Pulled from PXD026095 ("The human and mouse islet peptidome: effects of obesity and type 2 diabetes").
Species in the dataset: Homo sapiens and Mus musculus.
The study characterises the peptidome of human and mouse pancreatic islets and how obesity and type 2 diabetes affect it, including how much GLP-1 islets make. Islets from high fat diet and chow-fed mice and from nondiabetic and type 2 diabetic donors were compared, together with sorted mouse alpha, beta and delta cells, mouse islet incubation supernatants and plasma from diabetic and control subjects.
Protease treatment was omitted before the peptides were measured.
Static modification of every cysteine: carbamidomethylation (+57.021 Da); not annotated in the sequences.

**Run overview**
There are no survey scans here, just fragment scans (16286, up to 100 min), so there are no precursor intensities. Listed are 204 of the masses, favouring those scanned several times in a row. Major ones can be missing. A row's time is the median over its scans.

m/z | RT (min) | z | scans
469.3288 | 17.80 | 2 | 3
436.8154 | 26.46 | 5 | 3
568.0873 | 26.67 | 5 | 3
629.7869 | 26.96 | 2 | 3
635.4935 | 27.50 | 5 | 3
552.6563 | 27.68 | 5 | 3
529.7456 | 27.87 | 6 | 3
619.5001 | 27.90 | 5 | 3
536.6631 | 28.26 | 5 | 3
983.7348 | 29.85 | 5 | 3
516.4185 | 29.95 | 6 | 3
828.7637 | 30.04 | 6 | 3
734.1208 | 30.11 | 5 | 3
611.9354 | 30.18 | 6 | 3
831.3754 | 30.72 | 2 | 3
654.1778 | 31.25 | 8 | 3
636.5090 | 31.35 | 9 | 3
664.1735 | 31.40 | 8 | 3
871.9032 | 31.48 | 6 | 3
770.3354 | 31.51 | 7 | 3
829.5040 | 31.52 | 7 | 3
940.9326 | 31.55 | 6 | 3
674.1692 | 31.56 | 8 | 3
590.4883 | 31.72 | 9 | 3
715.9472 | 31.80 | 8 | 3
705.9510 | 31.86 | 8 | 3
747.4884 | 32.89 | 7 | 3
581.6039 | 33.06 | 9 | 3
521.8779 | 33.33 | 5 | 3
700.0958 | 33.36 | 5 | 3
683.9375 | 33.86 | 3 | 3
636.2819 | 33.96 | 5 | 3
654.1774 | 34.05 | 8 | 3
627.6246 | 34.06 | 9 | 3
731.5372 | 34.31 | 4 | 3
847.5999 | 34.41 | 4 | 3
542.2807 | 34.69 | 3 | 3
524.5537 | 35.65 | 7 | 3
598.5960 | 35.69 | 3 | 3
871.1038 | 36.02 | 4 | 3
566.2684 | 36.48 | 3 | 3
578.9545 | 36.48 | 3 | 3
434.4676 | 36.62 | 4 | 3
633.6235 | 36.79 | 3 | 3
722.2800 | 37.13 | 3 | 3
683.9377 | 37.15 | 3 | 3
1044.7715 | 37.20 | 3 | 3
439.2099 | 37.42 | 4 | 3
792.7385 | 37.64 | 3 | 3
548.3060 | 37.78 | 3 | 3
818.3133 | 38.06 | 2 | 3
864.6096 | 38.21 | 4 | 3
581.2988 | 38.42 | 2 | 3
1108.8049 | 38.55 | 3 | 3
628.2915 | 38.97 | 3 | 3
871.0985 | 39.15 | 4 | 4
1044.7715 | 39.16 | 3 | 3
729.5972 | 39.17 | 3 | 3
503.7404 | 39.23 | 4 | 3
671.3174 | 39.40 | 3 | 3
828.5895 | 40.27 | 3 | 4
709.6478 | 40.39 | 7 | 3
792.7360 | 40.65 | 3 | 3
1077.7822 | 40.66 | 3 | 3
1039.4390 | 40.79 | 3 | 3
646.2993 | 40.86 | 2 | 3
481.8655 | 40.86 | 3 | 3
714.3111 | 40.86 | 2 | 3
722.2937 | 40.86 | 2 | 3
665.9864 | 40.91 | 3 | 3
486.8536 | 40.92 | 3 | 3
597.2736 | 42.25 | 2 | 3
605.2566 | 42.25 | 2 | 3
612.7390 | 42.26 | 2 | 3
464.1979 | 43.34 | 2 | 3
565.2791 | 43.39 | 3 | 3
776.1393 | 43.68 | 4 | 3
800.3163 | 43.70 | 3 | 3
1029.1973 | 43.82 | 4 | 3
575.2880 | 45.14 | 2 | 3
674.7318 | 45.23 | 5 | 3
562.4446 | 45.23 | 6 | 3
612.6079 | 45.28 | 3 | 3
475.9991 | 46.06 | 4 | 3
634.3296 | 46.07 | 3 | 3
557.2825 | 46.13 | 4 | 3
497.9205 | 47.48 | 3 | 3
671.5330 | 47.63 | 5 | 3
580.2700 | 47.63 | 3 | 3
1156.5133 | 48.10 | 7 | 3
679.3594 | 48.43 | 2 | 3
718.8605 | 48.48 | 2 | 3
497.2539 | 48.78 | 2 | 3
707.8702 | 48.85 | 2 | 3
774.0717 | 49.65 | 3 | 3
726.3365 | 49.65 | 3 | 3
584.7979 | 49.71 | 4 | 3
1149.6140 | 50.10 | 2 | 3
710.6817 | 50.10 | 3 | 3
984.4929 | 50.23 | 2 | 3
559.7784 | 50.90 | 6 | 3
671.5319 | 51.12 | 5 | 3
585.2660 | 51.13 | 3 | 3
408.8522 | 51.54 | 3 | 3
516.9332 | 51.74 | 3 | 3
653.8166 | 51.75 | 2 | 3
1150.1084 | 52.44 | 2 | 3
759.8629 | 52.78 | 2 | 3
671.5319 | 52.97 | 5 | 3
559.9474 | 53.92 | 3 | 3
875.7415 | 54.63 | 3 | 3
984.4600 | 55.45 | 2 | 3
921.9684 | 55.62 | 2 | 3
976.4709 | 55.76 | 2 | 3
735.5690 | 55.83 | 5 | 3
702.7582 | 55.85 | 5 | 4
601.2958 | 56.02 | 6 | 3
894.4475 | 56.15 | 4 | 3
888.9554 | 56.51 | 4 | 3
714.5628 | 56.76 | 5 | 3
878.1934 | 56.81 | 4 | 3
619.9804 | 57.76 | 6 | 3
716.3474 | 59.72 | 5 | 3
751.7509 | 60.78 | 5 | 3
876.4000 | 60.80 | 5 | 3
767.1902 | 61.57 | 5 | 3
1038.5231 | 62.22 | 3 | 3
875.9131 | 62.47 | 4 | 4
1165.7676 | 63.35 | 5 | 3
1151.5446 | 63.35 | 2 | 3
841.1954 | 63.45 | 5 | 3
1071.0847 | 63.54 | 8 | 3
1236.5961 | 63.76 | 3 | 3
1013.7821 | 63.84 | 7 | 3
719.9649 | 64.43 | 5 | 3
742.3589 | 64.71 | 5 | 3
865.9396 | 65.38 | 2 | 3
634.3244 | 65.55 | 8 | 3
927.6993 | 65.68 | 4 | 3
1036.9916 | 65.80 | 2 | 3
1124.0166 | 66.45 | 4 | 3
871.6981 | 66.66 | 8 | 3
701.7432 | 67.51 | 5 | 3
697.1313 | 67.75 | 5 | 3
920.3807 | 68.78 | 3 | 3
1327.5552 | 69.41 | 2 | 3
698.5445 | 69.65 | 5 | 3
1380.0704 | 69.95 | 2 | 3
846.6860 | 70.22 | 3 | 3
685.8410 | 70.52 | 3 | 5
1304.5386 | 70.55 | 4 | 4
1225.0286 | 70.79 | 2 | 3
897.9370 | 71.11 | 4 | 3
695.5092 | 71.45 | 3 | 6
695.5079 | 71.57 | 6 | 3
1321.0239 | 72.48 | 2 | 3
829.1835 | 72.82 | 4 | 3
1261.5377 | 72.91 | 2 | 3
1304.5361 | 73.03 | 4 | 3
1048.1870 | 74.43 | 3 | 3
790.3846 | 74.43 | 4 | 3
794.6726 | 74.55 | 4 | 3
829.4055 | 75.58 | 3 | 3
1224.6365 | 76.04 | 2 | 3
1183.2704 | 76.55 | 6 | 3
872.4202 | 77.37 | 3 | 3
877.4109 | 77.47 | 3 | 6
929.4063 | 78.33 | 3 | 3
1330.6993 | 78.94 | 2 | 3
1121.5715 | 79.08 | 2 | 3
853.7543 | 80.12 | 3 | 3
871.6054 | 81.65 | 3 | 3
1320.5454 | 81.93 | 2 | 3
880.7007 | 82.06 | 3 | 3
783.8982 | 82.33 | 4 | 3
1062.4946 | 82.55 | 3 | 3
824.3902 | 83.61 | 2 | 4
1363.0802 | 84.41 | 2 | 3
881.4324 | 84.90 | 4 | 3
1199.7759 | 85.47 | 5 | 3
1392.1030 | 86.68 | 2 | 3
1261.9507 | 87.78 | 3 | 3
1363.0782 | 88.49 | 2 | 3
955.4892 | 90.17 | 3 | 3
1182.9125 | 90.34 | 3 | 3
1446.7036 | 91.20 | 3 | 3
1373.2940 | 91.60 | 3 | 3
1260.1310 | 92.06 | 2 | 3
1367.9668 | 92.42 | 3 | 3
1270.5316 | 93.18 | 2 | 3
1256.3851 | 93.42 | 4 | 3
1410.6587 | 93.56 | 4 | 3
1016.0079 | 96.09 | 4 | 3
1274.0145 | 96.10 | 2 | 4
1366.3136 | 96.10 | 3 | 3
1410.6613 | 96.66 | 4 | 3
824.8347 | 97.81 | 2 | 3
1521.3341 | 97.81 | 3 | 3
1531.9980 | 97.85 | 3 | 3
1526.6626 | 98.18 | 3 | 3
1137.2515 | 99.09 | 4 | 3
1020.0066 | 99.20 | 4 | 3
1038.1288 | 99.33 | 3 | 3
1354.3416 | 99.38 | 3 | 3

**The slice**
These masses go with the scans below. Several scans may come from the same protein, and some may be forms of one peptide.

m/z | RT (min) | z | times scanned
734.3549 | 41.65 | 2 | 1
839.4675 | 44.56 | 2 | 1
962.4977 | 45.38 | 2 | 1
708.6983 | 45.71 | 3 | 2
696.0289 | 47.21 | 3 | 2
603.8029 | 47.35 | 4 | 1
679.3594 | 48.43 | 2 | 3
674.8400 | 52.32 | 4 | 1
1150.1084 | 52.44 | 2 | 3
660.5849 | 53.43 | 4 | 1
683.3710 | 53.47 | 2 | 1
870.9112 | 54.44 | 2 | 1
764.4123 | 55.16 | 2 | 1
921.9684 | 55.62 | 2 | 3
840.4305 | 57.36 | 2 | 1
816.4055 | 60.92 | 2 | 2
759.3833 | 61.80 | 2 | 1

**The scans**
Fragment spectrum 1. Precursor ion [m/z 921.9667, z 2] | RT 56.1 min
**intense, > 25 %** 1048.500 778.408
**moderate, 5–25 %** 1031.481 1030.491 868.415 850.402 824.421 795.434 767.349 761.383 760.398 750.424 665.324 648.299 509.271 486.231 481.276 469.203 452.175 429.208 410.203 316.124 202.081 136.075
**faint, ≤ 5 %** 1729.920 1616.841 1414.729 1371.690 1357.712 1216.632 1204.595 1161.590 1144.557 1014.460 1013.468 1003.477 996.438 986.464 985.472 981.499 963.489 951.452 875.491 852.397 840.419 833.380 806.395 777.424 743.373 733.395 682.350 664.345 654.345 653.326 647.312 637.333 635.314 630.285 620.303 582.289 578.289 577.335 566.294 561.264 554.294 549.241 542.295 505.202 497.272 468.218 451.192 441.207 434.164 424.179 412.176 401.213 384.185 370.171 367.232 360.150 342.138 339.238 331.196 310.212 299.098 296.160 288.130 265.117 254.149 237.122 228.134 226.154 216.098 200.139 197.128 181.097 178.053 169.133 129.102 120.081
Marked peaks: y10 at 1048.500, b8-NH3 at 778.408, y10-NH3 at 1031.481, b7-NH3 at 665.324, b3 at 316.124, internal PPTNV at 509.271, b2 at 202.081, b8 at 795.434, imm(Y) at 136.075, b4 at 429.208, b5-NH3 at 469.203, internal PPTN at 410.203, y10-H2O at 1030.491, b5 at 486.231, y11 at 1161.590, internal PV-CO at 169.133, a4 at 401.213, b7 at 682.350, y9 at 951.452, b8-H2O at 777.424, internal LGPV at 367.232, internal GPV at 254.149, internal PV at 197.128, internal PPTNVG at 566.294, internal PVL at 310.212, y1 at 181.097, y13 at 1357.712, internal PPT at 296.160, b7-H2O at 664.345, y11-NH3 at 1144.557, internal GSNT at 360.150, internal TN at 216.098, internal NL at 228.134, a3 at 288.130, b5-H2O at 468.218, y14 at 1414.729, b3-NH3 at 299.098, internal NL-CO at 200.139
Putative peptide: SNNLGPVLPPTNVGSNTY-(-0.98), probability 0.85

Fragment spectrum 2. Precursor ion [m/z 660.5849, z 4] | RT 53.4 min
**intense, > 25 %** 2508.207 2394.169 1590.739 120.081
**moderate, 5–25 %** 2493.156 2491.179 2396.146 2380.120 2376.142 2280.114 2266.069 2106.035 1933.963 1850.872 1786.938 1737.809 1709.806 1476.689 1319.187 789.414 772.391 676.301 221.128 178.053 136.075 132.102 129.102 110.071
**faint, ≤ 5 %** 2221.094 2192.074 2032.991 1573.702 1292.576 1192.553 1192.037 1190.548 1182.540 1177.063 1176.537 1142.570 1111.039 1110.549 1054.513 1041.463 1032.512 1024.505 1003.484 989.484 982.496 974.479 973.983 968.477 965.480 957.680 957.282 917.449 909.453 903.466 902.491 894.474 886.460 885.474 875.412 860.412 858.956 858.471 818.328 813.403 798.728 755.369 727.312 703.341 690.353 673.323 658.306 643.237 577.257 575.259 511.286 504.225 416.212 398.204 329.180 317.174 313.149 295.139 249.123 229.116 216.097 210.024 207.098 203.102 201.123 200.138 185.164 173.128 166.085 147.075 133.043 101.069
Marked peaks: b22 at 2508.207, b14 at 1590.739, b21 at 2394.169, imm(F) at 120.081, b22-NH3 at 2491.179, b15 at 1737.809, y7-NH3 at 772.391, y1 at 132.102, y22-H2O at 2493.156, y7 at 789.414, b13 at 1476.689, b21-H2O at 2376.142, b18 at 2106.035, a15 at 1709.806, y16-NH3 at 1786.938, b20 at 2280.114, b6 at 676.301, b16 at 1850.872, b5 at 575.259, imm(C(cam)) at 133.043, imm(Q) at 101.069, b14-NH3 at 1573.702, y8-NH3 at 885.474, y8 at 902.491, y2-NH3 at 229.116, b16-NH3^2+ at 917.449, y15-NH3^2+ at 858.471, b6-H2O at 658.306, y17-NH3^2+ M+1 at 974.479, y6 at 690.353, b21^3+ at 798.728, internal NT at 216.097, b15-H2O^2+ at 860.412, b4 at 504.225, y20-NH3^2+ at 1110.549, b11 at 1292.576, b7-H2O at 818.328, b12^2+ at 703.341, y17^2+ at 982.496, y18-NH3^2+ at 1024.505, y6-NH3 at 673.323, y17-NH3^2+ at 973.983
Putative peptide: KCNTATCATQRLANFLVRSSNNL, probability 0.99

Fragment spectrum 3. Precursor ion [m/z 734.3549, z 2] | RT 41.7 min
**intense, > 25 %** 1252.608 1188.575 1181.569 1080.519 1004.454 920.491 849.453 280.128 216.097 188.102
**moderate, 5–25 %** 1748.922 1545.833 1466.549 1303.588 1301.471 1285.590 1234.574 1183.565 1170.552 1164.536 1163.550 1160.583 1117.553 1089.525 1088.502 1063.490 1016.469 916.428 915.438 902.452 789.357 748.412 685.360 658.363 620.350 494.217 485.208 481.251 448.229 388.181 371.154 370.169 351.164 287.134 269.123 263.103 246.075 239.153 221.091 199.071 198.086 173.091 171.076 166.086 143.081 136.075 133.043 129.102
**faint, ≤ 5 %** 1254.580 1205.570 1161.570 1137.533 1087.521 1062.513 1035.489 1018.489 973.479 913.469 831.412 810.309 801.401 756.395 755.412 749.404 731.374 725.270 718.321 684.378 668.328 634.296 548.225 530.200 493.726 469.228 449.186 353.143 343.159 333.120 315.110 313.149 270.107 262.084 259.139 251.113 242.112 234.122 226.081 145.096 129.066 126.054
Marked peaks: y10 at 1181.569, b2 at 216.097, y9 at 1080.519, y11 at 1252.608, y8 at 920.491, y7 at 849.453, b11 at 1188.575, b9 at 1004.454, a2 at 188.102, y2 at 280.128, b3 at 287.134, y5 at 620.350, y2-NH3 at 263.103, b3-H2O at 269.123, b2-H2O at 198.086, a11 at 1160.583, y6 at 748.412, b4-NH3 at 371.154, b12-NH3 at 1285.590, b2-NH3 at 199.071, y1 at 166.086, b4-H2O at 370.169, b4 at 388.181, internal TA at 173.091, y9-NH3 at 1063.490, b9-NH3^2+ at 494.217, imm(C(cam)) at 133.043, y3 at 351.164, y10-H2O at 1163.550, y10-NH3 at 1164.536, internal ATC-H2O at 315.110, internal TA-CO at 145.096, b9-H2O^2+ at 493.726, b3-NH3 at 270.107, internal ATC at 333.120, a3 at 259.139, y6-NH3 at 731.374, y9-H2O at 1062.513, y12-H2O^2+ at 668.328, internal TC at 262.084, b5-H2O at 530.200
Putative peptide: NTATCATQRLANF, probability 0.99

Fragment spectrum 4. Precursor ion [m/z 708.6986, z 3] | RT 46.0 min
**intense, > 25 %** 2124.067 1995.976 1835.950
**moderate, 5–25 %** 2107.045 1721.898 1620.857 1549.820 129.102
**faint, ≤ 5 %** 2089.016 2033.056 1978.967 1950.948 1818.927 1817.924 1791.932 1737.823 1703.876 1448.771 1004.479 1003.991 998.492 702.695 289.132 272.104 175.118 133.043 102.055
Marked peaks: p at 2124.067, y17 at 1995.976, y16 at 1835.950, y14 at 1620.857, y15 at 1721.898, y13 at 1549.820, y12 at 1448.771, y16-NH3 at 1818.927, y1 at 175.118, y16-H2O at 1817.924, y17^2+ at 998.492, b2 at 289.132, imm(C(cam)) at 133.043, b2-NH3 at 272.104, p-H2O^3+ at 702.695, b15 at 1737.823
Putative peptide: KCNTATCATQRLANFLVR, probability 0.90

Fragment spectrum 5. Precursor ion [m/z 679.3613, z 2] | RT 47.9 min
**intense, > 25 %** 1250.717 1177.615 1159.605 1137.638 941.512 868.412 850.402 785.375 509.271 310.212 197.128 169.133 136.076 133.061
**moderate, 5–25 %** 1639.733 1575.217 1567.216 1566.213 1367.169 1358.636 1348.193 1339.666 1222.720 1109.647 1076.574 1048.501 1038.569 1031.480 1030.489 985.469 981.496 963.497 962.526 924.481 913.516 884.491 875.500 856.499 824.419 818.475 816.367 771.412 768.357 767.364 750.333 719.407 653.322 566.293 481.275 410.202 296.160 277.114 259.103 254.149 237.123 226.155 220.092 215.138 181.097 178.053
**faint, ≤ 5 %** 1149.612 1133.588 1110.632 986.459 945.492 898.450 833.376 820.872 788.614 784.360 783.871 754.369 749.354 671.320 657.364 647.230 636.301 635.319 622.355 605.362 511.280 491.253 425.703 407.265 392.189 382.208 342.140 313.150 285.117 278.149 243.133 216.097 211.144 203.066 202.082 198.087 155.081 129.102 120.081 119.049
Marked peaks: imm(Y) at 136.076, b2 at 197.128, b12-H2O at 1159.605, b3 at 310.212, b12 at 1177.615, a2 at 169.133, internal PPTNV at 509.271, b8 at 818.475, y1 at 181.097, internal PPTN at 410.202, b7 at 719.407, y10 at 1048.501, internal PPTNVG at 566.293, b11 at 1076.574, b9 at 875.500, y10-NH3 at 1031.480, y10-H2O at 1030.489, internal PPT at 296.160, internal GSN at 259.103, b10 at 962.526, b4 at 407.265, b6 at 605.362, internal PTN at 313.150, internal PPT-H2O at 278.149, b10-NH3 at 945.492
Putative peptide: PVLPPTNVGSNTY-(-0.98), probability 0.95

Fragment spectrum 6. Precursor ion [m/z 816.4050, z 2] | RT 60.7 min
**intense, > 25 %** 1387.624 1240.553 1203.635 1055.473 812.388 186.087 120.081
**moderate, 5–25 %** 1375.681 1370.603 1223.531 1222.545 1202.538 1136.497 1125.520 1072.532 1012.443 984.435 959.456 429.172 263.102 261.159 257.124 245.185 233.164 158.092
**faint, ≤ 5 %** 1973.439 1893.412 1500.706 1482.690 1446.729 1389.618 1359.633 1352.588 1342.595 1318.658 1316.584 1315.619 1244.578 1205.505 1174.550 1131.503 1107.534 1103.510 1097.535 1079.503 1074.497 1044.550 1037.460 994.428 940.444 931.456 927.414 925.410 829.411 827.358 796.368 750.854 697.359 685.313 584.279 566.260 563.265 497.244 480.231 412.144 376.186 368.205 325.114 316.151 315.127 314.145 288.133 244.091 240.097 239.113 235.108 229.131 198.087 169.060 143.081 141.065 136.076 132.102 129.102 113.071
Marked peaks: b12 at 1240.553, imm(F) at 120.081, b13 at 1387.624, b2 at 186.087, y10 at 1203.635, a2 at 158.092, b3 at 257.124, y2 at 245.185, b5 at 429.172, b11 at 1125.520, b10 at 1012.443, y12 at 1375.681, b12-NH3 at 1223.531, b13-NH3 at 1370.603, b12-H2O at 1222.545, internal FL-CO at 233.164, internal DF at 263.102, internal FL at 261.159, a13 at 1359.633, b3-NH3 at 240.097, b10-H2O at 994.428, b9 at 925.410, y13 at 1446.729, internal DF-CO at 235.108, b8 at 796.368, a11 at 1097.535, internal LDF at 376.186, a3 at 229.131, b13-H2O^2+ at 685.313, b5-NH3 at 412.144, b4 at 314.145, y11 at 1318.658, y1 at 132.102, internal AAGD at 315.127, internal AGD at 244.091, internal PNRESL at 697.359, internal SLD at 316.151, b3-H2O at 239.113, internal PNRES at 584.279, b2-NH3 at 169.060, internal PNR at 368.205, internal AA at 143.081, b14 at 1500.706, b14^2+ at 750.854, b14-H2O at 1482.690, internal PNRE at 497.244, b11^2+ at 563.265
Putative peptide: NAAGDPNRESLDFLL, probability 0.99

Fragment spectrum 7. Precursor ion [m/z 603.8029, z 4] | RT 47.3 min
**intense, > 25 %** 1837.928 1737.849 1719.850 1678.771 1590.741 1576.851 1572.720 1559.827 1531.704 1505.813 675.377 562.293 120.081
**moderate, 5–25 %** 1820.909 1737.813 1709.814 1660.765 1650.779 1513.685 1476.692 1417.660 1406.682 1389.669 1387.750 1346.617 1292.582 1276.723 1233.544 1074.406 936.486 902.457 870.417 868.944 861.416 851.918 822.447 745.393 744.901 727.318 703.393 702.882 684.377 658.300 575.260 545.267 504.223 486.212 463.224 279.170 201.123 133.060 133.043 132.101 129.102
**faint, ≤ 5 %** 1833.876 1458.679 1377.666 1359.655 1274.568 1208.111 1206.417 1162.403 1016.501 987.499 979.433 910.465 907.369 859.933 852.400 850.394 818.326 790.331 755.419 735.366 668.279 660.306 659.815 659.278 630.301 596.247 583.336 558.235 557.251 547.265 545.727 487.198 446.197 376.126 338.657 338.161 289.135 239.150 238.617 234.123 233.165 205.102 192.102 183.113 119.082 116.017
Relative to scan 2, the neutral mass is about 227.13 Da lighter. Recurring here: scan 2's b4, b5, b11, b13, b14 and b15. Shifted by that mass, divided by the ion's charge: scan 2's y6 to 463.224 (y4 here), y7 to 562.293 (y5 here), y8 to 675.377 (y6 here), y17^2+ to 868.944 (y15^2+ here).
Marked peaks: b14 at 1590.741, y5 at 562.293, imm(F) at 120.081, y14 at 1576.851, y13 at 1505.813, y14-NH3 at 1559.827, y15-NH3 at 1719.850, y6 at 675.377, y16 at 1837.928, b14-H2O at 1572.720, b5 at 575.260, b13 at 1476.692, a15 at 1709.814, y5-NH3 at 545.267, y16-NH3 at 1820.909, y4 at 463.224, b4 at 504.223, y15^2+ at 868.944, b6-H2O at 658.300, imm(C(cam)) at 133.043, y7 at 822.447, y13-NH3^2+ at 744.901, b11 at 1292.582, y12-NH3 at 1387.750, b4-H2O at 486.212, y12^2+ at 702.882, y8 at 936.486, y1 at 133.060, b15 at 1737.813, y4-NH3 at 446.197, b4-NH3 at 487.198, b6^2+ at 338.657, b5-H2O at 557.251, b13-H2O at 1458.679, b11-H2O at 1274.568, b7-H2O at 818.326, b5-NH3 at 558.235, a5 at 547.265, b16-NH3 at 1833.876, y15-H2O^2+ at 859.933, y16-H2O^2+ at 910.465, internal CNT at 376.126, b6-NH3 at 659.278, b8 at 907.369, b2 at 289.135
Putative peptide: KCNTATCATQRLANFLVRSSN, probability 0.99

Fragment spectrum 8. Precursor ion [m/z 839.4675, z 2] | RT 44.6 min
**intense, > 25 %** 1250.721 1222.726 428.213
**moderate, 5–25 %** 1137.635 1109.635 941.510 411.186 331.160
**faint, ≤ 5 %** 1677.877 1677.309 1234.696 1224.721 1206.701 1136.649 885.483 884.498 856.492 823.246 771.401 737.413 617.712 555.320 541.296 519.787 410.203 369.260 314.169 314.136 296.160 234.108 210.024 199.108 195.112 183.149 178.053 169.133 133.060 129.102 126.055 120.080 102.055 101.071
Marked peaks: y4 at 428.213, b12 at 1250.721, a12 at 1222.726, y4-NH3 at 411.186, b11 at 1137.635, y3 at 331.160, b9 at 941.510, a11 at 1109.635, y5 at 541.296, internal PPT at 296.160, b8 at 884.498, y4-H2O at 410.203, internal PT at 199.108, a8 at 856.492, b7 at 771.401, y2 at 234.108, b10^2+ at 519.787, y1 at 133.060, b3 at 369.260, internal PP at 195.112, y3-NH3 at 314.136, y7 at 737.413
Putative peptide: LVRSSNNLGPVLPPTN, probability 0.99

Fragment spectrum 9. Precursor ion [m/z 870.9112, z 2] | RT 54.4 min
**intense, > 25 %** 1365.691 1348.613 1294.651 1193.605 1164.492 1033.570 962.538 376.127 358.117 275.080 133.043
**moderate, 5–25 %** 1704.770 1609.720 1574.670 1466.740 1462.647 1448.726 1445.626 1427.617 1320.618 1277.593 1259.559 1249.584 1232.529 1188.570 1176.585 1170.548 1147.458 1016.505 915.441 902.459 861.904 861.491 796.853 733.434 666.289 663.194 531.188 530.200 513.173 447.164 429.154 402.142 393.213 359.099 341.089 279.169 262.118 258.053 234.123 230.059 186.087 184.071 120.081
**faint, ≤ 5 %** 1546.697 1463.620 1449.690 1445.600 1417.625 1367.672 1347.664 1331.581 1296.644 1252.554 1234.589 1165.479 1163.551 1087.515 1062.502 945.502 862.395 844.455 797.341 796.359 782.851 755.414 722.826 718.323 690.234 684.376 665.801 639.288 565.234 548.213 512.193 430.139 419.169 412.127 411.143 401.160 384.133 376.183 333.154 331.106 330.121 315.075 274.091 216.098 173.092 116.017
Marked peaks: y11 at 1294.651, y10 at 1193.605, b2 at 275.080, y12 at 1365.691, b12 at 1348.613, y9 at 1033.570, b3 at 376.127, y8 at 962.538, b3-H2O at 358.117, b10 at 1164.492, a1 at 133.043, y13 at 1466.740, imm(F) at 120.081, internal NF-CO at 234.123, y6 at 733.434, internal NF at 262.118, y2 at 279.169, b13 at 1462.647, b4-H2O at 429.154, b2-NH3 at 258.053, a12 at 1320.618, y7 at 861.491, b13-NH3 at 1445.626, b4 at 447.164, b3-NH3 at 359.099, b10-NH3 at 1147.458, b14 at 1609.720, b5-H2O at 530.200, y10-NH3 at 1176.585, y13-H2O at 1448.726, b11-H2O at 1259.559, p-H2O^2+ at 861.904, b5-NH3 at 531.188, internal AN at 186.087, b14-NH3^2+ at 796.853, y3 at 393.213, b12-NH3^2+ at 666.289, b13-H2O^2+ at 722.826, internal NT at 216.098, b4-NH3 at 430.139, b5 at 548.213, internal ANF at 333.154, b12-H2O^2+ at 665.801, b11^2+ at 639.288, y3-NH3 at 376.183, p-NH3^2+ at 862.395, b12-NH3 at 1331.581, internal TA at 173.092, b6-H2O at 690.234, a4 at 419.169, b14-H2O^2+ at 796.359
Putative peptide: CNTATCATQRLANFL, probability 0.99

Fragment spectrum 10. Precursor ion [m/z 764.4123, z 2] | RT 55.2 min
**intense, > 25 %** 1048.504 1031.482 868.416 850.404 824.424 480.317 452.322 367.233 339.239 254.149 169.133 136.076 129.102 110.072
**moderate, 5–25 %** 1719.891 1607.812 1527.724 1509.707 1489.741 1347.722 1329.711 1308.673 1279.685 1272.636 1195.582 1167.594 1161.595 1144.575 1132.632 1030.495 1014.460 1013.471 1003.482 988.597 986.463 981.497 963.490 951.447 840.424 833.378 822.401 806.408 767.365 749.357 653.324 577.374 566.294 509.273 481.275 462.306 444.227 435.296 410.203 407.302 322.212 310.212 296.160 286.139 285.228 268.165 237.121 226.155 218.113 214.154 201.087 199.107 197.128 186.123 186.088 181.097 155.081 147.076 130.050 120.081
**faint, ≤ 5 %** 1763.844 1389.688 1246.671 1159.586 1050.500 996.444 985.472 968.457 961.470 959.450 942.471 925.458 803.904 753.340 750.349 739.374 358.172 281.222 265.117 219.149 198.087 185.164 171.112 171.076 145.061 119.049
Compared with scan 5, the neutral mass is about 170.10 Da heavier. Shared peaks include that scan's y1 and y10. Shifted by that mass: that scan's b2 to 367.233 (b4 here), b3 to 480.317 (b5 here), b4 to 577.374 (b6 here), b10 to 1132.632 (b12 here), b11 to 1246.671 (b13 here).
Marked peaks: imm(Y) at 136.076, y10 at 1048.504, a5 at 452.322, b5 at 480.317, b4 at 367.233, a4 at 339.239, y10-NH3 at 1031.482, internal GPV at 254.149, internal PPTNV at 509.273, y1 at 181.097, y10-H2O at 1030.495, b3 at 268.165, b14 at 1347.722, internal PPTN at 410.203, internal PVL at 310.212, internal PPTNVG at 566.294, y11 at 1161.595, b14-H2O at 1329.711, b5-H2O at 462.306, b6 at 577.374, internal PPT at 296.160, b12 at 1132.632, y9 at 951.447, b2 at 171.112, b13 at 1246.671, internal NVGS at 358.172
Putative peptide: LGPVLPPTNVGSNTY-(-0.98), probability 0.95

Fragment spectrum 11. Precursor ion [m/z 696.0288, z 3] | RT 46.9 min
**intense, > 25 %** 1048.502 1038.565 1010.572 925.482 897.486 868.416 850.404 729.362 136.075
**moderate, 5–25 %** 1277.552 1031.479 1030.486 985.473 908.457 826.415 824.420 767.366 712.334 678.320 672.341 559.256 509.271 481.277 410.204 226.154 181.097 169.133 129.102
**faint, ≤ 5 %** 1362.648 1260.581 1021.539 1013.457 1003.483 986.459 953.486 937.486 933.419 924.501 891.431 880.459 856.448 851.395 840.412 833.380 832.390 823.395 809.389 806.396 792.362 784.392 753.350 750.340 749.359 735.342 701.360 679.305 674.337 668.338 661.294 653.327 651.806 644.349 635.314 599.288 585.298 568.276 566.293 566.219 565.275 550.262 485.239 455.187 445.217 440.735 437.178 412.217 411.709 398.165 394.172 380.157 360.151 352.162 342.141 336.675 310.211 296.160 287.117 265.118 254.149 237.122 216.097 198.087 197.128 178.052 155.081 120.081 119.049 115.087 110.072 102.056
Compared with scan 1, the neutral mass is about 243.15 Da heavier. The peaks in common include that scan's y1 and y10. Moved by the same mass: scan 1's b2 to 445.217 (b4 here), b3 to 559.256 (b5 here), b4 to 672.341 (b6 here), b5 to 729.362 (b7 here), b7 to 925.482 (b9 here).
Marked peaks: b10 at 1038.565, b7 at 729.362, b9 at 925.482, imm(Y) at 136.075, a10 at 1010.572, a9 at 897.486, y10 at 1048.502, b6 at 672.341, b8 at 826.415, internal PPTNV at 509.271, internal PV-CO at 169.133, b5 at 559.256, y1 at 181.097, y10-NH3 at 1031.479, internal PPTN at 410.204, b9-NH3 at 908.457, b7-NH3 at 712.334, y10-H2O at 1030.486, a6 at 644.349, internal PV at 197.128, b10-NH3 at 1021.539, internal GP at 155.081, b8-NH3 at 809.389, internal PPTNVG at 566.293, internal GPV at 254.149, internal PTNV at 412.217, internal TN at 216.097, internal GSNT at 360.151, b6^2+ at 336.675, y7 at 753.350, internal PVL at 310.211, internal PPT at 296.160, b4 at 445.217, internal TN-H2O at 198.087, y7-H2O at 735.342, b19^2+ at 953.486
Putative peptide: RSSNNLGPVLPPTNVGSNTY-(-0.98), probability 0.80 / RSSNNLGPVLPTPNVGSNTY-(-0.98), probability 0.10
Two adjacent residues could be the other way round.

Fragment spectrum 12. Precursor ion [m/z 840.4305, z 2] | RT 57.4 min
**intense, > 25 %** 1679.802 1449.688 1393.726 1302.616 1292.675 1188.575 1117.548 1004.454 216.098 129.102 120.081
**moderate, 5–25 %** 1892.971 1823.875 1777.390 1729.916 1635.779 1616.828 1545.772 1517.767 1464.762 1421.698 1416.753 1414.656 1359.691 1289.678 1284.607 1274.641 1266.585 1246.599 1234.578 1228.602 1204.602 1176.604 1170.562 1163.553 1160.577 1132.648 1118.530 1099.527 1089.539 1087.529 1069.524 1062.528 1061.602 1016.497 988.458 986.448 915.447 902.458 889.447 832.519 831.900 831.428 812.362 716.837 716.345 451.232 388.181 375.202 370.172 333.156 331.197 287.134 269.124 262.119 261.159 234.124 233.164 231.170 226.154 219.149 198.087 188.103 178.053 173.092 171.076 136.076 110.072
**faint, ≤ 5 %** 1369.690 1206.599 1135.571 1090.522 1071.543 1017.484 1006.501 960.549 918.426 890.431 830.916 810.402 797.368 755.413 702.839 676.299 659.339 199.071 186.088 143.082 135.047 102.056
Compared with scan 3, this peptide measures about 212.15 Da heavier. Shared peaks include scan 3's b2, b3, b4, b9 and b11. Shifted by that mass: scan 3's y6 to 960.549 (y8 here), y7 to 1061.602 (y9 here), y8 to 1132.648 (y10 here), y9 to 1292.675 (y11 here), y10 to 1393.726 (y12 here).
Marked peaks: b12 at 1302.616, b11 at 1188.575, b13 at 1449.688, b2 at 216.098, imm(F) at 120.081, y12 at 1393.726, y11 at 1292.675, b9 at 1004.454, b10 at 1117.548, b12-H2O at 1284.607, y10 at 1132.648, y13 at 1464.762, a2 at 188.103, a10 at 1089.539, b3 at 287.134, y9 at 1061.602, y2 at 231.170, b4 at 388.181, internal NFL at 375.202, internal FL-CO at 233.164, internal FL at 261.159, a11 at 1160.577, internal NF at 262.119, b13-H2O^2+ at 716.345, b13-NH3^2+ at 716.837, b3-H2O at 269.124, b11-H2O at 1170.562, p-H2O^2+ at 831.428, b2-H2O at 198.087, internal NF-CO at 234.124, b9-H2O at 986.448, internal ANF at 333.156, b10-H2O at 1099.527, internal TA at 173.092, b4-H2O at 370.172, a13 at 1421.698, y8 at 960.549, b2-NH3 at 199.071, internal AN at 186.088
Putative peptide: NTATCATQRLANFLV, probability 0.98

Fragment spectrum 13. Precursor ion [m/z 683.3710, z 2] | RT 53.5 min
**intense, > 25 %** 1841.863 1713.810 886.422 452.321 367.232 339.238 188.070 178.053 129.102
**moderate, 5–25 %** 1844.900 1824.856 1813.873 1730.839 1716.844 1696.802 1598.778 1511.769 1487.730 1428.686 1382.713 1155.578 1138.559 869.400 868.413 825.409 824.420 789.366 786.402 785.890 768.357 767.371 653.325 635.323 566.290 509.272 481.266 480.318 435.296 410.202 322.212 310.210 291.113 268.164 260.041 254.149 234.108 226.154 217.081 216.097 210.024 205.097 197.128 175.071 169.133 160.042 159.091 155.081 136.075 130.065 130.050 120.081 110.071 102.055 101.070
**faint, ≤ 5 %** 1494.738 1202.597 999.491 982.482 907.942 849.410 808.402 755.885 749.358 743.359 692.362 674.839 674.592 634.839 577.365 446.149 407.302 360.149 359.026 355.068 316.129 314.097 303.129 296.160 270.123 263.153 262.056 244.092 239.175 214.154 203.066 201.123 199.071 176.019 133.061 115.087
Relative to scan 10, the neutral mass is about 162.08 Da lighter. Recurring here: scan 10's b3, b4, b5 and b6. Shifted by that mass: scan 10's y9 to 789.366 (y8 here), y10 to 886.422 (y9 here), y11 to 999.491 (y10 here).
Marked peaks: y9 at 886.422, a5 at 452.321, b4 at 367.232, a4 at 339.238, b5 at 480.318, y9-NH3 at 869.400, internal GPV at 254.149, internal PPTNV at 509.272, y1-H2O at 102.055, y9-H2O at 868.413, y8 at 789.366, b3 at 268.164, y2-NH3 at 217.081, internal PVL at 310.210, y2-H2O at 216.097, y2 at 234.108, internal PPTNVG at 566.290, internal PPTN at 410.202, y10 at 999.491, y4-H2O at 360.149, internal PPT at 296.160, b6 at 577.365, y10-NH3 at 982.482, y3-H2O at 303.129
Putative peptide: LGPVLPPTNVGSNT, probability 0.90

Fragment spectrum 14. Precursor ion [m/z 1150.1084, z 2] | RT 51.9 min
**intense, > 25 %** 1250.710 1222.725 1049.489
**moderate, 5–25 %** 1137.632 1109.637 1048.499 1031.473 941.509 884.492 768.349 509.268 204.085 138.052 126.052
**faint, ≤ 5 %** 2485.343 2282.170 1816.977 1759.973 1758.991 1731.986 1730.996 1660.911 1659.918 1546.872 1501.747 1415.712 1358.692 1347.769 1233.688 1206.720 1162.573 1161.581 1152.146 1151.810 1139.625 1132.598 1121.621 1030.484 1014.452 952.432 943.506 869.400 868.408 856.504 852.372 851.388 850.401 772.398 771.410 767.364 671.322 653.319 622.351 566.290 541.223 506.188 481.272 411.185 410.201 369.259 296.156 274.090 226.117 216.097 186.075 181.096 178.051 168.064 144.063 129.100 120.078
Relative to scan 8, the neutral mass is about 621.28 Da heavier. Shared peaks include that scan's b3, b7, b8, b9, b11 and b12. Moved by the same mass: that scan's y3 to 952.432 (y9 here), y4 to 1049.489 (y10 here), y5 to 1162.573 (y11 here), y7 to 1358.692 (y13 here).
Marked peaks: b12 at 1250.710, y10 at 1049.489, a12 at 1222.725, b11 at 1137.632, y10-H2O at 1031.473, internal PPTNV at 509.268, b8 at 884.492, b9 at 941.509, a11 at 1109.637, y11 at 1162.573, internal PPTN at 410.201, b17 at 1758.991, b12-NH3 at 1233.688, b16 M+1 at 1660.911, internal PPTNVG at 566.290, b7 at 771.410, a17 M+1 at 1731.986, y9 at 952.432, b13 at 1347.769, y5 at 541.223, b16 at 1659.918, y14 at 1415.712, a17 at 1730.996, b3 at 369.259, internal TN at 216.097, y13 at 1358.692, b19-NH3^2+ at 943.506
Putative peptide: LVRSSNNLGPVLPPTNVGSNTY, probability 0.90

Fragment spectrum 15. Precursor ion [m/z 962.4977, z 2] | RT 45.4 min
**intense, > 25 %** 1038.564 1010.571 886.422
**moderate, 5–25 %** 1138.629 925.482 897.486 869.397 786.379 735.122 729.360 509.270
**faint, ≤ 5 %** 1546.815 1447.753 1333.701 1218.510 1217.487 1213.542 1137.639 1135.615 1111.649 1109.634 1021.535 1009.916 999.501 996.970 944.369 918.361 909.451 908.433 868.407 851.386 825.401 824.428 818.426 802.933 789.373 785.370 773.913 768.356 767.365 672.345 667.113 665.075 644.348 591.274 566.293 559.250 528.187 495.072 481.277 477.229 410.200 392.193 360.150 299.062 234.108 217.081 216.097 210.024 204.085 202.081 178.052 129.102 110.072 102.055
Compared with scan 13, this peptide measures about 558.25 Da heavier. Recurring here: scan 13's y2, y8, y9 and y10. Shifted by that mass: scan 13's b4 to 925.482 (b9 here), b5 to 1038.564 (b10 here), b6 to 1135.615 (b11 here).
Marked peaks: b10 at 1038.564, y9 at 886.422, a10 at 1010.571, b9 at 925.482, internal PPTNV at 509.270, y9-NH3 at 869.397, b7 at 729.360, a9 at 897.486, internal PPTN at 410.200, b6 at 672.345, y10 at 999.501, b14 at 1447.753, a6 at 644.348, y9-H2O at 868.407, y8 at 789.373, b13 at 1333.701, b15 at 1546.815, y4-H2O at 360.150, b15^2+ at 773.913, y2-H2O at 216.097, y2 at 234.108, internal PPTNVG at 566.293, b11 at 1135.615, y1-H2O at 102.055, y2-NH3 at 217.081, b10-NH3 at 1021.535, y5 at 477.229, internal SN at 202.081, b5 at 559.250, y6 at 591.274
Putative peptide: RSSNNLGPVLPPTNVGSNT, probability 0.99

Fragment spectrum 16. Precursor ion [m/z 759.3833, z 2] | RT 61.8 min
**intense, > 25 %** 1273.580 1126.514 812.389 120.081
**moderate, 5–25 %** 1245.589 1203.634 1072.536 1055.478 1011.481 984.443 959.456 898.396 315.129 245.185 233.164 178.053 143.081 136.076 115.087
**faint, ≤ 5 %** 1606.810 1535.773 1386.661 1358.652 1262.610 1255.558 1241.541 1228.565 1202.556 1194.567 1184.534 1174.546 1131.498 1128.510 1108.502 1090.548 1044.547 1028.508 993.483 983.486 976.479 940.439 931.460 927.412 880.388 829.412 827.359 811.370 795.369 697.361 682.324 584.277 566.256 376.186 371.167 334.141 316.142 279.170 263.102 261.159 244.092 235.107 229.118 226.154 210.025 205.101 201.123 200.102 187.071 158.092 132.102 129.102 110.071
Relative to scan 6, the neutral mass is about 114.04 Da lighter. Recurring here: scan 6's y1, y2 and y10. Moved by the same mass: that scan's b3 to 143.081 (b2 here), b4 to 200.102 (b3 here), b5 to 315.129 (b4 here), b8 to 682.324 (b7 here), b9 to 811.370 (b8 here).
Marked peaks: b11 at 1126.514, b12 at 1273.580, imm(F) at 120.081, y2 at 245.185, b2 at 143.081, a12 at 1245.589, b4 at 315.129, y10 at 1203.634, b10 at 1011.481, a2 at 115.087, b9 at 898.396, internal FL-CO at 233.164, internal DF at 263.102, b11-H2O at 1108.502, internal DF-CO at 235.107, internal FL at 261.159, b12-H2O at 1255.558, internal AGD at 244.092, b3 at 200.102, b10-H2O at 993.483, b13 at 1386.661, b8 at 811.370, y1 at 132.102, b9-H2O at 880.388, internal LDF at 376.186, internal PNRES at 584.277, a10 at 983.486, b7 at 682.324, internal PNRESL at 697.361, internal LD at 229.118, y12-NH3 at 1358.652, internal SL at 201.123
Putative peptide: AAGDPNRESLDFLL, probability 0.99

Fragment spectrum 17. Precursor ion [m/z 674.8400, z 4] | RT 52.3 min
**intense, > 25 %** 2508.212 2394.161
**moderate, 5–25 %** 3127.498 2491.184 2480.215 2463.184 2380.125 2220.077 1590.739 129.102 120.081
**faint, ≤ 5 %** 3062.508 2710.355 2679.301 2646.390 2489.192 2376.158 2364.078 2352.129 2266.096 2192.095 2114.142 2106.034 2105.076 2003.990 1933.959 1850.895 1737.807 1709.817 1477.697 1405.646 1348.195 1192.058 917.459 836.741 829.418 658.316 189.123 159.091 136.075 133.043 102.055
Compared with scan 2, this peptide measures about 57.02 Da heavier. Shared peaks include that scan's b14, b15, b16, b21 and b22. Shifted by that mass: scan 2's y1 to 189.123 (y2 here).
Marked peaks: b22 at 2508.212, b21 at 2394.161, b22-NH3 at 2491.184, a22 at 2480.215, imm(F) at 120.081, b14 at 1590.739, b15 at 1737.807, b21-H2O at 2376.158, y18-NH3 at 2003.990, b22^3+ at 836.741, b16 at 1850.895, y2 at 189.123, y8-NH3 at 829.418, b12 at 1405.646, a15 at 1709.817, imm(C(cam)) at 133.043
Putative peptide: KCNTATCATQRLANFLVRSSNNLG, probability 0.90

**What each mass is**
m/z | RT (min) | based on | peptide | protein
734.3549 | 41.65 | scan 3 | NTATCATQRLANF | Iapp
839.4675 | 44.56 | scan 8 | LVRSSNNLGPVLPPTN | Iapp
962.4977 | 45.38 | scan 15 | RSSNNLGPVLPPTNVGSNT | Iapp
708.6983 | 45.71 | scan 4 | KCNTATCATQRLANFLVR | Iapp
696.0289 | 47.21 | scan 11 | RSSNNLGPVLPPTNVGSNTY-(-0.98) (uncertain) | Iapp, if the peptide is right
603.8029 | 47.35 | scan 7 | KCNTATCATQRLANFLVRSSN | Iapp
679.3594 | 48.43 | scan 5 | PVLPPTNVGSNTY-(-0.98) | Iapp
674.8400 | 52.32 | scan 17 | KCNTATCATQRLANFLVRSSNNLG | Iapp
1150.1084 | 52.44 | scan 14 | LVRSSNNLGPVLPPTNVGSNTY | Iapp
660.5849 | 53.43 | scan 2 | KCNTATCATQRLANFLVRSSNNL | Iapp
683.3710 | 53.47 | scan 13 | LGPVLPPTNVGSNT | Iapp
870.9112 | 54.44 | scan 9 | CNTATCATQRLANFL | Iapp
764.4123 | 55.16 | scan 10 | LGPVLPPTNVGSNTY-(-0.98) | Iapp
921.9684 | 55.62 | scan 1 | SNNLGPVLPPTNVGSNTY-(-0.98) | Iapp
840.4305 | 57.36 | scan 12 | NTATCATQRLANFLV | Iapp
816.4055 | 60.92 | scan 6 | NAAGDPNRESLDFLL | Iapp
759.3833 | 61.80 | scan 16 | AAGDPNRESLDFLL | Iapp

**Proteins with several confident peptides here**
- Scans 1, 2, 3, 4, 5, 6, 7, 8, 9, 10, 12, 13, 14, 15, 16 and 17: 16 peptides of Islet amyloid polypeptide (Iapp, P12968, Mus musculus). These scans cover residues 38-74 and 78-92 of its 93 residues. Scan 11 may belong here too.